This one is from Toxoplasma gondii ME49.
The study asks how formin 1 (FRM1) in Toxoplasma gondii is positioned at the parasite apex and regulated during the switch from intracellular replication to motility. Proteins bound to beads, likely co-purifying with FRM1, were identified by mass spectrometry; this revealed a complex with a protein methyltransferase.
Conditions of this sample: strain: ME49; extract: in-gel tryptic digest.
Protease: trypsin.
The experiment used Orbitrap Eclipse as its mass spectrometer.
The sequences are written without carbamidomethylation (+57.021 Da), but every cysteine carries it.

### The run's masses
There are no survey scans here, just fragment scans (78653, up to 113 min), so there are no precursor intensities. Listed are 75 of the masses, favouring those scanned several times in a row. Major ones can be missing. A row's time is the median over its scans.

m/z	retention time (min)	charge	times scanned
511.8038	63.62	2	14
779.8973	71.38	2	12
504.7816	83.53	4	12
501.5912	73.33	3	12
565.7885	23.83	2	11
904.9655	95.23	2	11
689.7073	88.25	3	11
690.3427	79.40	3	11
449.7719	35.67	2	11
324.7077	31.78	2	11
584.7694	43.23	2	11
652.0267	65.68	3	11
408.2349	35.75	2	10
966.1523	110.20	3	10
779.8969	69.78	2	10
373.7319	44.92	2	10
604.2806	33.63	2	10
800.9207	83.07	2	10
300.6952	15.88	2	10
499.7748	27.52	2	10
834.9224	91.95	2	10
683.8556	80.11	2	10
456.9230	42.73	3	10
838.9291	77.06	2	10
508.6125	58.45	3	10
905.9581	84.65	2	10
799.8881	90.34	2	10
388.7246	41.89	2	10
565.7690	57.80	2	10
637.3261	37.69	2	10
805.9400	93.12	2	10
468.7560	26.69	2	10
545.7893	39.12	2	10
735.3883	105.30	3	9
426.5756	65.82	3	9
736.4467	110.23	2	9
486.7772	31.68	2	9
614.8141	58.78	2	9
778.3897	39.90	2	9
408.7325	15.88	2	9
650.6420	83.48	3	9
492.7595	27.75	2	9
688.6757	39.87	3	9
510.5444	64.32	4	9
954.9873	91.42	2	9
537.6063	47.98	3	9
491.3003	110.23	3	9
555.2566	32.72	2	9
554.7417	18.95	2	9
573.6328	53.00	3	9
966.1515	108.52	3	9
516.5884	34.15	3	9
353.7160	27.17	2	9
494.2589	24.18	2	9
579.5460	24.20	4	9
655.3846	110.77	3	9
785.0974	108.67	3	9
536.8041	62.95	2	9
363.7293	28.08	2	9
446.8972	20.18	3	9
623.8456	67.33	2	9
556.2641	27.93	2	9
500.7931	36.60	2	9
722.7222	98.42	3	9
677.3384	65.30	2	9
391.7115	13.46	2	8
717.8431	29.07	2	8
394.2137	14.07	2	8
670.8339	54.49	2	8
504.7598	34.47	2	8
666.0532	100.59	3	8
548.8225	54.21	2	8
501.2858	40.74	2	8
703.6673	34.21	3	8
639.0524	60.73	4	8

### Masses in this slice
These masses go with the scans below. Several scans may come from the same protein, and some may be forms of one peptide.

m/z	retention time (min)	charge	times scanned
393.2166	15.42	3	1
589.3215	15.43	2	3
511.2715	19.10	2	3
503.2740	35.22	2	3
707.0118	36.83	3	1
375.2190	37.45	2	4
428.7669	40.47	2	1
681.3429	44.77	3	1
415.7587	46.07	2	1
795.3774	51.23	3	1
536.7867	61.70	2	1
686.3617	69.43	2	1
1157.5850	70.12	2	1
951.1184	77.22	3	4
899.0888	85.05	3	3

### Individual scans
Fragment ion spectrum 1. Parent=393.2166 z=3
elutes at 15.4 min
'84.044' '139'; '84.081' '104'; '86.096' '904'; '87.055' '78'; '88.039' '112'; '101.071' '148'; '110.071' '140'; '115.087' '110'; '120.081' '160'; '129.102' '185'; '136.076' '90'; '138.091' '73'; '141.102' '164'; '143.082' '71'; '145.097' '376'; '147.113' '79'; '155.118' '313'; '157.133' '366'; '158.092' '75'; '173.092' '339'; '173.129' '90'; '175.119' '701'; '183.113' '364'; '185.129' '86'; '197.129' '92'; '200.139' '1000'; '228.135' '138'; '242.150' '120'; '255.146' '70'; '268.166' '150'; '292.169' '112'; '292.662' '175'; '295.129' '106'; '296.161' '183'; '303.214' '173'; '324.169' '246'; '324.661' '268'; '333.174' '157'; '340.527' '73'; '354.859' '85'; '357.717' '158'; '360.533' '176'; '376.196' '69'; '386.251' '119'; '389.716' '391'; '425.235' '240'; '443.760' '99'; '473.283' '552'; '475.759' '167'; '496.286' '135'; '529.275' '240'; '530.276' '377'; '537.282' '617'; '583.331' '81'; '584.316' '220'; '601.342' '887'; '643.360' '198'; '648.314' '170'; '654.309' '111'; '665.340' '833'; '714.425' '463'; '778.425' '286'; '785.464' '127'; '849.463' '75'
Best candidate: NLTAIQSM[+15.9949]KR
Confidence in the match: very strong, 99%
Protein: Aromatic and large neutral amino acid transporter 5-3 (ApiAT5-3, A0A7J6K338)
Assignments:
84.044 → Q-NH3 immonium
84.081 → K-NH3 immonium
86.096 → L/I immonium
87.055 → a1
101.071 → Q immonium
145.097 → internal-TA-CO
157.133 → internal-AI-CO
158.092 → y1-NH3
173.092 → internal-TA
175.119 → y1
185.129 → internal-AI
200.139 → a2
228.135 → b2
242.150 → internal-IQ
303.214 → y2
324.169 → y5-H2O++
324.661 → y5-NH3++
333.174 → y5++
357.717 → y6-CH4SO++
386.251 → y3-CH4SO
389.716 → y6++
425.235 → y7++
443.760 → y8-CH4SO++
473.283 → y4-CH4SO
475.759 → y8++
537.282 → y4
601.342 → y5-CH4SO
648.314 → y5-NH3
665.340 → y5
714.425 → y6-CH4SO
778.425 → y6
785.464 → y7-CH4SO
849.463 → y7

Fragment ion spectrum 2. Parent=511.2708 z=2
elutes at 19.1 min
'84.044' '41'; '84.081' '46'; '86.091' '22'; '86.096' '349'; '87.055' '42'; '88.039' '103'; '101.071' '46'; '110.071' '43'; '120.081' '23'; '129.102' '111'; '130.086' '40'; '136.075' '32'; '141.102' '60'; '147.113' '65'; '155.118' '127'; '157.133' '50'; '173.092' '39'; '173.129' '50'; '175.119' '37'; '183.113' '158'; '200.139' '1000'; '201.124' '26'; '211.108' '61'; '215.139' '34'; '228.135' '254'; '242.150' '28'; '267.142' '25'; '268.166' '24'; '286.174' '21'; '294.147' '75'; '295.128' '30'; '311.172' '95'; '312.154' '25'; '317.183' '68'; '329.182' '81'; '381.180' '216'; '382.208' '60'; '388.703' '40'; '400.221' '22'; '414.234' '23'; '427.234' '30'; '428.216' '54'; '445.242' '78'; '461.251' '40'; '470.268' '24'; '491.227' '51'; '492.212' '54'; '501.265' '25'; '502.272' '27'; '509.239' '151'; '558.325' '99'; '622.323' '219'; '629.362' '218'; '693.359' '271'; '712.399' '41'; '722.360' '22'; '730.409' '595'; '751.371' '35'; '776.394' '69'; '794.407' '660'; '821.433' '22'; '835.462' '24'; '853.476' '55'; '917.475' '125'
Compared with scan 1, the neutral mass is about 156.10 Da lighter. The peaks in common include that scan's b2. Moved by the same mass: scan 1's y2 to 147.113 (y1 here), y4 to 381.180 (y3 here), y5 to 509.239 (y4 here), y6 to 622.323 (y5 here), y7 to 693.359 (y6 here).
Best candidate: NLTAIQSM[+15.9949]K
Confidence in the match: very strong, 99%
Protein: Aromatic and large neutral amino acid transporter 5-3 (ApiAT5-3, A0A7J6K338)
Assignments:
84.044 → Q-NH3 immonium
84.081 → K-NH3 immonium
86.096 → L/I immonium
87.055 → a1
101.071 → Q immonium
129.102 → y1-H2O
130.086 → y1-NH3
147.113 → y1
173.092 → internal-TA
200.139 → a2
211.108 → b2-NH3
215.139 → internal-LT
228.135 → b2
242.150 → internal-IQ
268.166 → internal-LTA-H2O
286.174 → internal-LTA
294.147 → y2
311.172 → b3-H2O
312.154 → b3-NH3
317.183 → y3-CH4SO
329.182 → b3
381.180 → y3
382.208 → b4-H2O
388.703 → y7-H2O++
400.221 → b4
414.234 → internal-TAIQ
445.242 → y8-H2O++
491.227 → y4-H2O
492.212 → y4-NH3
509.239 → y4
558.325 → y5-CH4SO
622.323 → y5
629.362 → y6-CH4SO
693.359 → y6
730.409 → y7-CH4SO
776.394 → y7-H2O
794.407 → y7

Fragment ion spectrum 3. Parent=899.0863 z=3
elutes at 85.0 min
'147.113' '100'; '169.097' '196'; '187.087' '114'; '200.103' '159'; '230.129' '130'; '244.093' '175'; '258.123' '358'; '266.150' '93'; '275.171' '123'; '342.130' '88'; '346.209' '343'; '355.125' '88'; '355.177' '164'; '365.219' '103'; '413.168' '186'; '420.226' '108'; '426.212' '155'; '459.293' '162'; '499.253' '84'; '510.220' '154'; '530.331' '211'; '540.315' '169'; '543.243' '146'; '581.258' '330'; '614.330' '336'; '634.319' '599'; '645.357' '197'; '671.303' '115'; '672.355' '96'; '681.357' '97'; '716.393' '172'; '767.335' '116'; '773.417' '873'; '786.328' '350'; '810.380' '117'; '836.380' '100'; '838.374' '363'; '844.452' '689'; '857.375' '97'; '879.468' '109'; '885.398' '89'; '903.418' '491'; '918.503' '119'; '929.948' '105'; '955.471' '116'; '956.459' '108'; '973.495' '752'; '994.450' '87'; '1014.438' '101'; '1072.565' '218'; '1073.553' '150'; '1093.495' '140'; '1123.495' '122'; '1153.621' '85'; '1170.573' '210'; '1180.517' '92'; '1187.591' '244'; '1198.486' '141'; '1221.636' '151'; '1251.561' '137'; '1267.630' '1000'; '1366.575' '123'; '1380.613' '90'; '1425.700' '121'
Best candidate: AWPAPDEAPSASAEQDVEAGADALAQK
Confidence in the match: very strong, 99%
Protein: Aromatic and large neutral amino acid transporter 5-3 (ApiAT5-3, A0A7J6K338)
Assignments:
147.113 → y1
169.097 → internal-PA
230.129 → a2
244.093 → internal-QD
258.123 → b2
266.150 → internal-PAP
275.171 → y2
342.130 → internal-PDE
346.209 → y3
355.177 → b3
413.168 → internal-APDE
426.212 → b4
459.293 → y4
510.220 → internal-PAPDE
530.331 → y5
543.243 → internal-PSASAE
581.258 → internal-PAPDEA
645.357 → y6
716.393 → y7
767.335 → b7
773.417 → y8
810.380 → a8
838.374 → b8
844.452 → y9
973.495 → y10
1072.565 → y11
1093.495 → b11
1170.573 → y12-NH3
1180.517 → b12
1187.591 → y12
1251.561 → b13
1380.613 → b14
Further peaks fit a co-eluting peptide: AQVQLPPPPPQPPAPAVNTVAVSAPPAVPASTNEER, 4+, precursor 899.47. Ions: b2 200.103, b5 540.315, y8 903.418, y12 1267.630, y14 1425.700

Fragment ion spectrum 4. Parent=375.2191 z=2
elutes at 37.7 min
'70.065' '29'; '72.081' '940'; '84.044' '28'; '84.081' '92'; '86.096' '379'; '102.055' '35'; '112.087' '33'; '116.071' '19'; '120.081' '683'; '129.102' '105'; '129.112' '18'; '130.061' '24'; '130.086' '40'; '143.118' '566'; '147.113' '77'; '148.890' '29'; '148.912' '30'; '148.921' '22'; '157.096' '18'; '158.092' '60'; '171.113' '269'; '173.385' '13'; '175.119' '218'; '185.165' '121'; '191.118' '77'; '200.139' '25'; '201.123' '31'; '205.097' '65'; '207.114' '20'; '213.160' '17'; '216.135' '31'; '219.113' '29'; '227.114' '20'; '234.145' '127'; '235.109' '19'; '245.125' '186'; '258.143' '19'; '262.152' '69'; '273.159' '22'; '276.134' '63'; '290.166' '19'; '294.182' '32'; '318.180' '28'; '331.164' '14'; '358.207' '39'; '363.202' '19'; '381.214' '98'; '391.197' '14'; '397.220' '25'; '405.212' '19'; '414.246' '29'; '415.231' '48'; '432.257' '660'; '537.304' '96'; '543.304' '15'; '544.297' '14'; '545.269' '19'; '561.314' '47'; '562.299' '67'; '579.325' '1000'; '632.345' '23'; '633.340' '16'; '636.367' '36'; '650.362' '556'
Best candidate: VAFGLSR
Confidence in the match: moderate, 80%
Protein: Aromatic and large neutral amino acid transporter 5-3 (ApiAT5-3, A0A7J6K338), if the peptide is right
Assignments:
72.081 → V immonium
86.096 → L/I immonium
112.087 → R-NH3 immonium
120.081 → F immonium
129.112 → R immonium
143.118 → a2
158.092 → y1-NH3
171.113 → b2
175.119 → y1
191.118 → internal-AF-CO
201.123 → internal-LS
205.097 → internal-FG
219.113 → internal-AF
245.125 → y2-NH3
258.143 → internal-GLS
262.152 → y2
276.134 → internal-AFG
290.166 → y5++
318.180 → b3
358.207 → y3-NH3
405.212 → internal-FGLS
414.246 → y4-H2O
415.231 → y4-NH3
432.257 → y4
561.314 → y5-H2O
562.299 → y5-NH3
579.325 → y5
633.340 → y6-NH3
650.362 → y6

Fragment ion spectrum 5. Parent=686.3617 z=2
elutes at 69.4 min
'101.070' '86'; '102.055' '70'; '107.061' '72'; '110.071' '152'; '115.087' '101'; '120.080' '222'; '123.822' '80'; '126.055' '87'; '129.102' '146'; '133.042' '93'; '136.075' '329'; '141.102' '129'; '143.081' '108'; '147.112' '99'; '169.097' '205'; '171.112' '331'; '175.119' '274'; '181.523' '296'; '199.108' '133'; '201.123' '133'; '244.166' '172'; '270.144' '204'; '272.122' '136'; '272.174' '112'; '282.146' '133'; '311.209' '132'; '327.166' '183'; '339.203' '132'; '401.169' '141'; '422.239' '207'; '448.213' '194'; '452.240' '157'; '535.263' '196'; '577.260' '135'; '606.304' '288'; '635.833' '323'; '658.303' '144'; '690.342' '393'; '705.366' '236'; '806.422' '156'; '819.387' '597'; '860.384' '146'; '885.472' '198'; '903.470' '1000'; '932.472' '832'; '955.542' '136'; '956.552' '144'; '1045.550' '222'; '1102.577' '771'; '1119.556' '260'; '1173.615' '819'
Best candidate: TPAGLLELETGDR
Confidence in the match: very strong, 99%
Protein: ATG C terminal domain-containing protein (TGME49_304630, S8F5D1)
Assignments:
102.055 → E immonium
141.102 → internal-PA-CO
169.097 → internal-PA
171.112 → a2
175.119 → y1
199.108 → b2
270.144 → b3
327.166 → b4
339.203 → internal-PAGL
422.239 → b5-H2O
448.213 → y4
577.260 → y5
635.833 → y12++
690.342 → y6
819.387 → y7
932.472 → y8
1045.550 → y9
1102.577 → y10
1173.615 → y11
Further peaks fit a co-eluting peptide: AAEEVASPALSEPTVAISCR, 3+, precursor 686.68. Ions: b2 143.081, b3 272.122, b4 401.169, y4 535.263, y5 606.304, b7 658.303, y7 806.422, y8 903.470

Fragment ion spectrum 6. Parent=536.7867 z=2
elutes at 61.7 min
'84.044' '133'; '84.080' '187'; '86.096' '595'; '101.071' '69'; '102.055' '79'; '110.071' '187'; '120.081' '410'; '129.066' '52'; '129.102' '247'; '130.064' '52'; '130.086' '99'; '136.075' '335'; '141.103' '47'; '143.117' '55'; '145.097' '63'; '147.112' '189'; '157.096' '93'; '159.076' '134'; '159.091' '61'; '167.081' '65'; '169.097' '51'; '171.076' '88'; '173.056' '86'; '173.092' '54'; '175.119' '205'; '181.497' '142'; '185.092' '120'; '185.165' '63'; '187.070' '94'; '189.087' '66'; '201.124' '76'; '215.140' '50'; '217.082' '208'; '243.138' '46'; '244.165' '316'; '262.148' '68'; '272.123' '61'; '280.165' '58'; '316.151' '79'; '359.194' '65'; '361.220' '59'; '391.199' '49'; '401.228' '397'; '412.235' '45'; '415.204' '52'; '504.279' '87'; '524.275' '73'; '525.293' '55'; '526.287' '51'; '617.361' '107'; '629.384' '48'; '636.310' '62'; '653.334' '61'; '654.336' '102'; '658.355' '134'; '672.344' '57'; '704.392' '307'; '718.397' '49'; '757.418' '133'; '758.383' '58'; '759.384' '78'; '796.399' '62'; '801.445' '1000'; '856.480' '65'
Best candidate: DGVPSLLESR
Confidence in the match: very strong, 99%
Protein: ATG C terminal domain-containing protein (TGME49_304630, S8F5D1)
Assignments:
84.044 → E-H2O immonium
86.096 → L/I immonium
102.055 → E immonium
173.056 → b2
175.119 → y1
262.148 → y2
272.123 → b3
391.199 → y3
401.228 → y7++
504.279 → y4
617.361 → y5
704.392 → y6
801.445 → y7

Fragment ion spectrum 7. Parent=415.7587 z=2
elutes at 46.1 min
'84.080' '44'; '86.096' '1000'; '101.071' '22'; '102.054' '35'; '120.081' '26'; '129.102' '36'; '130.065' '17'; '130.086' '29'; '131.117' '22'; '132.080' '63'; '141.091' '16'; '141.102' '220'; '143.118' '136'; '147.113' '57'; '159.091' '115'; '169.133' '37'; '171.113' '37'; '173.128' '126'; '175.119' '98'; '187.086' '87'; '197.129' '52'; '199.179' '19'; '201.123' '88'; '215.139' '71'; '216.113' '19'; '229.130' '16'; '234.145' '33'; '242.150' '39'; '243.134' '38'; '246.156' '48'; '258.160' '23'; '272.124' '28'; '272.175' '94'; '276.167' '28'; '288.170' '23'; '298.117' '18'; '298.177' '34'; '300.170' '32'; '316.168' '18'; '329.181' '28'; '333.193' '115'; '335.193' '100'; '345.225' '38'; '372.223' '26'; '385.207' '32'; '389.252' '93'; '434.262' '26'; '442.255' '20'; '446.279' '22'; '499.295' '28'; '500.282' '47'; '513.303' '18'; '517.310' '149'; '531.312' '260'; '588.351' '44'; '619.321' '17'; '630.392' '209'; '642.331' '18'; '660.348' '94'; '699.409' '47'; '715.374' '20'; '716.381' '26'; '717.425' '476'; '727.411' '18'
Best candidate: ISLQLTR
Confidence in the match: weak, 50%
Lower-ranked matches: LSLQLTR (weak, 50%)
Protein: ATG C terminal domain-containing protein (TGME49_304630, S8F5D1)
Assignments for the leading candidate:
86.096 → L/I immonium
101.071 → Q immonium
173.128 → a2
175.119 → y1
197.129 → internal-LT-H2O
201.123 → b2
215.139 → internal-LT
242.150 → internal-LQ
276.167 → y2
329.181 → internal-SLQ
372.223 → y3-NH3
389.252 → y3
499.295 → y4-H2O
500.282 → y4-NH3
517.310 → y4
630.392 → y5
699.409 → y6-H2O
717.425 → y6

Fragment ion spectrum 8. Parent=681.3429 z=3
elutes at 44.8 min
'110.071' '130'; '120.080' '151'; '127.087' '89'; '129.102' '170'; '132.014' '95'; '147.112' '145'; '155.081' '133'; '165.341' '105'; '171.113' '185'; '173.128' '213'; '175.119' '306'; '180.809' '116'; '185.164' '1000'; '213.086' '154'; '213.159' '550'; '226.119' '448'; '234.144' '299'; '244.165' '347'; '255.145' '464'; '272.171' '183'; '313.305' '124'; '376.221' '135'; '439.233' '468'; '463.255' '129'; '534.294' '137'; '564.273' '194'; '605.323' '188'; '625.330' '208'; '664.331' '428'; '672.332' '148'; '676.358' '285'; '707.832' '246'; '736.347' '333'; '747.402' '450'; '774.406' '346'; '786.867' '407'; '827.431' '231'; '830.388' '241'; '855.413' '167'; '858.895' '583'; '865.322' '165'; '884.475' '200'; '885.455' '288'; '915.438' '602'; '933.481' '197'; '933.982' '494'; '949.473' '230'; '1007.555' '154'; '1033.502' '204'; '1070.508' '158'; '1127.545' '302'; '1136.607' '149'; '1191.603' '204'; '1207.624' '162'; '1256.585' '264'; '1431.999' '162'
Best candidate: LVLGSTGSAEGDAHAAAASAASK
Confidence in the match: very strong, 99%
Protein: ATG C terminal domain-containing protein (TGME49_304630, S8F5D1)
Assignments:
110.071 → H immonium
129.102 → y1-H2O
147.112 → y1
171.113 → internal-LG
185.164 → a2
213.159 → b2
234.144 → y2
376.221 → y4
463.255 → y5
534.294 → y6
564.273 → y13++
605.323 → y7
676.358 → y8
707.832 → y16++
736.347 → y17++
747.402 → y9
786.867 → y18++
830.388 → y19++
858.895 → y20++
884.475 → y10
915.438 → y21++
1070.508 → y12
1127.545 → y13
1256.585 → y14

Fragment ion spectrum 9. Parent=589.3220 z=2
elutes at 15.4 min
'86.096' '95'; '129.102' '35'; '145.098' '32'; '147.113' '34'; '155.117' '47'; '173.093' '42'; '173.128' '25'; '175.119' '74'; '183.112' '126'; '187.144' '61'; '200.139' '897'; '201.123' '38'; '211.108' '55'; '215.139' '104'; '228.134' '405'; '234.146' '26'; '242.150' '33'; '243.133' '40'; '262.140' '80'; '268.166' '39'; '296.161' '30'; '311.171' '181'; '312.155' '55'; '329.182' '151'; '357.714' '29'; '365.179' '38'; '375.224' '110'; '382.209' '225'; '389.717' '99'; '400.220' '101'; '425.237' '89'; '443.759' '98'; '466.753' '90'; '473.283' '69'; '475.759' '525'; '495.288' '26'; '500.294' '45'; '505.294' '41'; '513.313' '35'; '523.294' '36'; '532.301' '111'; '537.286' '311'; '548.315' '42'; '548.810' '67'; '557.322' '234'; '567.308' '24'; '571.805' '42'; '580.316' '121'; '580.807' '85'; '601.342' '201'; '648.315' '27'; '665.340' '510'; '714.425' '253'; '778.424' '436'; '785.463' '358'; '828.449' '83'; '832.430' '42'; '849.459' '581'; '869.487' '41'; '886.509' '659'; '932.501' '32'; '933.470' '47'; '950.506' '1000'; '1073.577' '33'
The same neutral mass as scan 1, at another charge and at about the same time. Shared peaks include scan 1's y1, y4, y5, y6, y6++, y7, y7++ and y8++.
Best candidate: NLTAIQSM[+15.9949]KR
Confidence in the match: very strong, 99%
Protein: Aromatic and large neutral amino acid transporter 5-3 (ApiAT5-3, A0A7J6K338)
Assignments:
86.096 → L/I immonium
145.098 → internal-TA-CO
173.093 → internal-TA
175.119 → y1
187.144 → internal-LT-CO
200.139 → a2
211.108 → b2-NH3
215.139 → internal-LT
228.134 → b2
242.150 → internal-IQ
311.171 → b3-H2O
312.155 → b3-NH3
329.182 → b3
357.714 → y6-CH4SO++
382.209 → b4-H2O
389.717 → y6++
400.220 → b4
425.237 → y7++
443.759 → y8-CH4SO++
466.753 → y8-H2O++
473.283 → y4-CH4SO
475.759 → y8++
495.288 → b5-H2O
523.294 → y9-H2O++
532.301 → y9++
537.286 → y4
557.322 → p-CH4SO++
580.316 → p-H2O++
580.807 → p-NH3++
601.342 → y5-CH4SO
648.315 → y5-NH3
665.340 → y5
714.425 → y6-CH4SO
778.424 → y6
785.463 → y7-CH4SO
832.430 → y7-NH3
849.459 → y7
886.509 → y8-CH4SO
932.501 → y8-H2O
950.506 → y8

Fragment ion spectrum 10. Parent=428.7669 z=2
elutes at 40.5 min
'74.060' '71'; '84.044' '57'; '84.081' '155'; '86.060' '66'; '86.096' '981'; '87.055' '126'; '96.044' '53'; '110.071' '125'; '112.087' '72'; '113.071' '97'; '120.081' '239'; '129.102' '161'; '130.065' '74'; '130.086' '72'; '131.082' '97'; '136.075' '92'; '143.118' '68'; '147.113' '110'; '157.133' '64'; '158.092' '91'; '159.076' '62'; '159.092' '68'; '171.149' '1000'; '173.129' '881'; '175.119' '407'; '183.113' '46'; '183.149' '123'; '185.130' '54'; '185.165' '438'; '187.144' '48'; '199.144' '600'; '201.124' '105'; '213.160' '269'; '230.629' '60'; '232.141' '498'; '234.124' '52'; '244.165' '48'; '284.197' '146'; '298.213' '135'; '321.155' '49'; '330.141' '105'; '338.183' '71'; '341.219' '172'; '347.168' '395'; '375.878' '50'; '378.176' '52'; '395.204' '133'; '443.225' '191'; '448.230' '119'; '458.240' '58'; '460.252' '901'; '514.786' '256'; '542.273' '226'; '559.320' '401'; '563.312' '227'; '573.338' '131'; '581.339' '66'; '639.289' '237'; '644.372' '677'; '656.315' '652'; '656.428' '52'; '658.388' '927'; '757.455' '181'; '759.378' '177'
Best candidate: VLALPSTR
Confidence in the match: very strong, 99%
Protein: ATG C terminal domain-containing protein (TGME49_304630, S8F5D1)
Assignments:
74.060 → T immonium
86.096 → L/I immonium
112.087 → R-NH3 immonium
158.092 → y1-NH3
175.119 → y1
185.165 → a2
213.160 → b2
230.629 → y4++
284.197 → b3
298.213 → internal-LAL
443.225 → y4-NH3
460.252 → y4
573.338 → y5
644.372 → y6
757.455 → y7

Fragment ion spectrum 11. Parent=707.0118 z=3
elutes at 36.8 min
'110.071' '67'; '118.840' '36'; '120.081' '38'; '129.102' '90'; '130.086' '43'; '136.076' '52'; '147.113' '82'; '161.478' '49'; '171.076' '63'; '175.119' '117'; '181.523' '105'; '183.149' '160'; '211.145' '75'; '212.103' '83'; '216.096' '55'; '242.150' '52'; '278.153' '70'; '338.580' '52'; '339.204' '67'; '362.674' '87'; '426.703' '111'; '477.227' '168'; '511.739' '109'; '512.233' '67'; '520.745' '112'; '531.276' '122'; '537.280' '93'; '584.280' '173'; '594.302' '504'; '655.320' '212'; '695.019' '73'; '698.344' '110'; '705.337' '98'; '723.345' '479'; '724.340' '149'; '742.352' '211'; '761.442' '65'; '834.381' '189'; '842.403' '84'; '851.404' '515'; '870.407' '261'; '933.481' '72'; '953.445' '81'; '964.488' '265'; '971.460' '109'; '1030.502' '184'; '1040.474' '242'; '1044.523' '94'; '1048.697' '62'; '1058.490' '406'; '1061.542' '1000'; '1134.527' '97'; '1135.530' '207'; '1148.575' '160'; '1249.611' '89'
Best candidate: RPQSDASQTSPLQEGGGFTR
Confidence in the match: very strong, 99%
Protein: ATG C terminal domain-containing protein (TGME49_304630, S8F5D1)
Assignments:
120.081 → F immonium
175.119 → y1
183.149 → internal-PL-CO
211.145 → internal-PL
242.150 → internal-LQ
339.204 → internal-PLQ
362.674 → b7-H2O++
426.703 → b8-H2O++
477.227 → b9-H2O++
520.745 → b10-H2O++
531.276 → y10++
537.280 → y5
584.280 → b5
594.302 → y6
655.320 → b6
705.337 → y7-H2O
723.345 → y7
724.340 → b7-H2O
742.352 → b7
834.381 → y8-NH3
851.404 → y8
870.407 → b8
953.445 → b9-H2O
964.488 → y9
971.460 → b9
1030.502 → a10
1040.474 → b10-H2O
1044.523 → y10-NH3
1058.490 → b10
1061.542 → y10
1148.575 → y11
1249.611 → y12

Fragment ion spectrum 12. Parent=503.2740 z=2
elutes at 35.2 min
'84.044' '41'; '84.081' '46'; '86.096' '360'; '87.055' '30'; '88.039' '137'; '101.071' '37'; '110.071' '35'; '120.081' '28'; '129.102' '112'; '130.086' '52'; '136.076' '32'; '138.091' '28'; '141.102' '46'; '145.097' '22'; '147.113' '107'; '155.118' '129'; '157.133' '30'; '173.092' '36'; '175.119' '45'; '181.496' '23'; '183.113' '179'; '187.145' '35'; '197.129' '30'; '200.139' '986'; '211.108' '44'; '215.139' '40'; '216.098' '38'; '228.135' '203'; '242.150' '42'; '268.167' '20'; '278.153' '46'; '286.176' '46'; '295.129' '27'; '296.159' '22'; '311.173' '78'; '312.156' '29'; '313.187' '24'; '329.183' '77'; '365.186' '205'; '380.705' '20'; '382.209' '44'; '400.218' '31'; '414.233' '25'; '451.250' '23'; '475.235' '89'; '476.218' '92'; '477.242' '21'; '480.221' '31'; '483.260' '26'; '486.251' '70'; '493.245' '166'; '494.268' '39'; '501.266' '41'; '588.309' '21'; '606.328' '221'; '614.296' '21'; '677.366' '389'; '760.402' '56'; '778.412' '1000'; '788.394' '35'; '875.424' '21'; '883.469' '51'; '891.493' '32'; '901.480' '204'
Relative to scan 2, the neutral mass is about 15.99 Da lighter. The peaks in common include scan 2's b2, b3, b4 and y1. Moved by the same mass: scan 2's y2 to 278.153, y3 to 365.186, y4 to 493.245, y5 to 606.328, y6 to 677.366.
Best candidate: NLTAIQSMK
Confidence in the match: very strong, 99%
Protein: Aromatic and large neutral amino acid transporter 5-3 (ApiAT5-3, A0A7J6K338)
Assignments:
84.044 → Q-NH3 immonium
84.081 → K-NH3 immonium
86.096 → L/I immonium
87.055 → a1
101.071 → Q immonium
129.102 → y1-H2O
130.086 → y1-NH3
145.097 → internal-TA-CO
147.113 → y1
173.092 → internal-TA
187.145 → internal-LT-CO
197.129 → internal-LT-H2O
200.139 → a2
211.108 → b2-NH3
215.139 → internal-LT
216.098 → internal-QS
228.135 → b2
242.150 → internal-IQ
268.167 → internal-LTA-H2O
278.153 → y2
286.176 → internal-LTA
311.173 → b3-H2O
312.156 → b3-NH3
313.187 → internal-AIQ
329.183 → b3
365.186 → y3
380.705 → y7-H2O++
382.209 → b4-H2O
400.218 → b4
414.233 → internal-TAIQ
475.235 → y4-H2O
476.218 → y4-NH3
493.245 → y4
494.268 → p-H2O++
606.328 → y5
677.366 → y6
760.402 → y7-H2O
778.412 → y7
891.493 → y8

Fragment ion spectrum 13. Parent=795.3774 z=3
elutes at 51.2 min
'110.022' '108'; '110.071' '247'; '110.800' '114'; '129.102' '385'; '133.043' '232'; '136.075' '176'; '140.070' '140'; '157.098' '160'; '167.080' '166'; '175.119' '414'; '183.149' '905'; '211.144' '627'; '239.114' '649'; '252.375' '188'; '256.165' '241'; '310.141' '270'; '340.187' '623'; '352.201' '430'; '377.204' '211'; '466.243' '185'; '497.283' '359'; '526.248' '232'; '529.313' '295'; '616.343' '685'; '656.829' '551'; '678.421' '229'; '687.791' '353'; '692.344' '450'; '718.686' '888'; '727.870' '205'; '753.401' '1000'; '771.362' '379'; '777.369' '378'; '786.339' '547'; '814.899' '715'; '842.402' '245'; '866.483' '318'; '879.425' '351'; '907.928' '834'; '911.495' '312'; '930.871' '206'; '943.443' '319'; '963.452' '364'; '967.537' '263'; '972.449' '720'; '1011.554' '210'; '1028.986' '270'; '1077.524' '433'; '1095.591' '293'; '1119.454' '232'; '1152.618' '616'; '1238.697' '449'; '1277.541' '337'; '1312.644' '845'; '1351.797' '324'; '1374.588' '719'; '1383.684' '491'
Best candidate: ETPLEGESSAACGGATLHSGPSIR
Confidence in the match: very strong, 99%
Protein: ATG C terminal domain-containing protein (TGME49_304630, S8F5D1)
Assignments:
110.071 → H immonium
133.043 → C(cam) immonium
175.119 → y1
183.149 → internal-PL-CO
211.144 → internal-PL
310.141 → b3-H2O
340.187 → internal-PLE
352.201 → internal-TLH
377.204 → y7++
526.248 → internal-PLEGE
529.313 → y5
616.343 → y6
656.829 → y13++
692.344 → y14++
718.686 → y22+++
727.870 → y15++
753.401 → y7
814.899 → y17++
866.483 → y8
879.425 → y18++
907.928 → y19++
963.452 → y20-H2O++
967.537 → y9
972.449 → y20++
1028.986 → y21++
1077.524 → y22++
1095.591 → y11
1152.618 → y12
1312.644 → y13
1383.684 → y14

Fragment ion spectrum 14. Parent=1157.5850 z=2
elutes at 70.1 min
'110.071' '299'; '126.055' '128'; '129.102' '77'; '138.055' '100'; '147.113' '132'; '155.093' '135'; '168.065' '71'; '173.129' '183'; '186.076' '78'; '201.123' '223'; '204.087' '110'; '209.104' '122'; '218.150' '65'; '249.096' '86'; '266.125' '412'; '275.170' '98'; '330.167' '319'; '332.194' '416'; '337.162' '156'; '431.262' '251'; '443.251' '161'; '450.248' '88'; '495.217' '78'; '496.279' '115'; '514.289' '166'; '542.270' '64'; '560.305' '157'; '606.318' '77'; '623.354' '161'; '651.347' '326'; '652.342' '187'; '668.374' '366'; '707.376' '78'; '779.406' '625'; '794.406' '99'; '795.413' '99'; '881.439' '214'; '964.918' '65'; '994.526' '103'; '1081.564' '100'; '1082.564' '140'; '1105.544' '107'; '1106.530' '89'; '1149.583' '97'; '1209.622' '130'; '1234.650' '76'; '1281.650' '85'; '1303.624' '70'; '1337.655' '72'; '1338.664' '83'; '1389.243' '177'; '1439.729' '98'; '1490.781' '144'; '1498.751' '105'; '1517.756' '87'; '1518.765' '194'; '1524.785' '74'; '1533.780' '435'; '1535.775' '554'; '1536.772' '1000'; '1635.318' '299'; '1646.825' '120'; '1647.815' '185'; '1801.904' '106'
Best candidate: SIELAHQPTGAGASLSSFEVGGAK
Confidence in the match: very strong, 99%
Protein: Aromatic and large neutral amino acid transporter 5-3 (ApiAT5-3, A0A7J6K338)
Assignments:
110.071 → H immonium
129.102 → y1-H2O
147.113 → y1
173.129 → a2
201.123 → b2
209.104 → internal-AH
218.150 → y2
266.125 → internal-HQ
275.170 → y3
330.167 → b3
332.194 → y4
337.162 → internal-AHQ
431.262 → y5
443.251 → b4
450.248 → internal-LAHQ
496.279 → b5-H2O
514.289 → b5
560.305 → y6
623.354 → a6
651.347 → b6
707.376 → y7
779.406 → b7
794.406 → y8
795.413 → y8 13C
881.439 → y9
994.526 → y10
1081.564 → y11
1209.622 → y13
1303.624 → b14-NH3
1517.756 → y17-H2O
1535.775 → y17
1536.772 → y17 13C

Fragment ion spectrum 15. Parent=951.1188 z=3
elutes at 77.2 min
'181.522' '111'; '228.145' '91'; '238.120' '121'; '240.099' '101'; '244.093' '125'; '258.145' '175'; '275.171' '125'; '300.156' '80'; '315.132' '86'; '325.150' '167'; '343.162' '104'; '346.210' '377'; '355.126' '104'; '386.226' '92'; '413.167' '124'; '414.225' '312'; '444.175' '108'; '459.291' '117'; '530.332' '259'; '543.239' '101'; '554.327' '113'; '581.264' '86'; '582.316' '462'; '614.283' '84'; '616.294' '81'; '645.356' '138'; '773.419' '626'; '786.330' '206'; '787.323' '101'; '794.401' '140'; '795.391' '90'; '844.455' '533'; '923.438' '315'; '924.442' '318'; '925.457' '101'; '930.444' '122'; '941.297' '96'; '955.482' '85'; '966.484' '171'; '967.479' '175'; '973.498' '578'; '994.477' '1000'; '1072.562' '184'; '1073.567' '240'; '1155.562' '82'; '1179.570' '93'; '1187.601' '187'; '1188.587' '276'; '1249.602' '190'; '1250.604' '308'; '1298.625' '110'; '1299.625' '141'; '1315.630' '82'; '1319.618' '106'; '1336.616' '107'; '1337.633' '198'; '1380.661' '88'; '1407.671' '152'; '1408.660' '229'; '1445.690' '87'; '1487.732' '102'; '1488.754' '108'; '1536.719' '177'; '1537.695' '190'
Compared with scan 3, the neutral mass is about 156.10 Da heavier. Recurring here: that scan's y4, y5, y6, y8, y9, y10, y11 and y12. Shifted by that mass: that scan's b2 to 414.225 (b3 here), b4 to 582.316 (b5 here), b7 to 923.438 (b8 here), b8 to 994.477 (b9 here), b11 to 1249.602 (b12 here).
Best candidate: RAWPAPDEAPSASAEQDVEAGADALAQK
Confidence in the match: very strong, 99%
Protein: Aromatic and large neutral amino acid transporter 5-3 (ApiAT5-3, A0A7J6K338)
Assignments:
228.145 → b2
244.093 → internal-QD
258.145 → y2-NH3
275.171 → y2
300.156 → internal-VEA
315.132 → internal-AGAD
343.162 → internal-QDV
346.210 → y3
386.226 → a3
413.167 → internal-APDE
414.225 → b3
444.175 → internal-AEQD
459.291 → y4
530.332 → y5
543.239 → internal-PSASAE
581.264 → b11-NH3++
582.316 → b5
616.294 → b12-H2O++
645.356 → y6
773.419 → y8
794.401 → b7
844.455 → y9
923.438 → b8
924.442 → b8 13C
955.482 → y10-H2O
966.484 → a9
967.479 → a9 13C
973.498 → y10
994.477 → b9
1072.562 → y11
1073.567 → y11 13C
1187.601 → y12
1249.602 → b12
1298.625 → y13-NH3
1299.625 → y13-NH3 13C
1315.630 → y13
1319.618 → b13-NH3
1336.616 → b13
1407.671 → b14
1536.719 → b15

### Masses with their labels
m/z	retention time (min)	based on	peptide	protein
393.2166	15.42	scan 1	NLTAIQSM[+15.9949]KR	ApiAT5-3
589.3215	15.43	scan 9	NLTAIQSM[+15.9949]KR	ApiAT5-3
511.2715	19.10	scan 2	NLTAIQSM[+15.9949]K	ApiAT5-3
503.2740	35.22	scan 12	NLTAIQSMK	ApiAT5-3
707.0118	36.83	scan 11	RPQSDASQTSPLQEGGGFTR	ATG C terminal domain-containing protein (S8F5D1)
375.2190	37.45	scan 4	VAFGLSR (uncertain)	ApiAT5-3, if the peptide is right
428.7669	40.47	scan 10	VLALPSTR	ATG C terminal domain-containing protein (S8F5D1)
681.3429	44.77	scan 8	LVLGSTGSAEGDAHAAAASAASK	ATG C terminal domain-containing protein (S8F5D1)
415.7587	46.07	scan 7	ISLQLTR (I or L uncertain)	ATG C terminal domain-containing protein (S8F5D1)
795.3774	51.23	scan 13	ETPLEGESSAACGGATLHSGPSIR	ATG C terminal domain-containing protein (S8F5D1)
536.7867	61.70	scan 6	DGVPSLLESR	ATG C terminal domain-containing protein (S8F5D1)
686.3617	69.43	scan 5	TPAGLLELETGDR	ATG C terminal domain-containing protein (S8F5D1)
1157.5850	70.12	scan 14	SIELAHQPTGAGASLSSFEVGGAK	ApiAT5-3
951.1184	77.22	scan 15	RAWPAPDEAPSASAEQDVEAGADALAQK	ApiAT5-3
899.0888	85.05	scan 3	AWPAPDEAPSASAEQDVEAGADALAQK	ApiAT5-3

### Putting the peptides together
- Scans 1, 2, 3, 9, 12, 14 and 15: 5 peptides of Aromatic and large neutral amino acid transporter 5-3 (ApiAT5-3, A0A7J6K338). These scans cover residues 24-47, 279-306 and 310-319 of its 504 residues. Scan 4 may belong here too.
- Scans 5, 6, 7, 8, 10, 11 and 13: 7 peptides of ATG C terminal domain-containing protein (TGME49_304630, S8F5D1). These scans cover residues 673-692, 745-754, 1825-1848, 2239-2261, 4925-4937, 5484-5490 and 7857-7864 of its 8080 residues.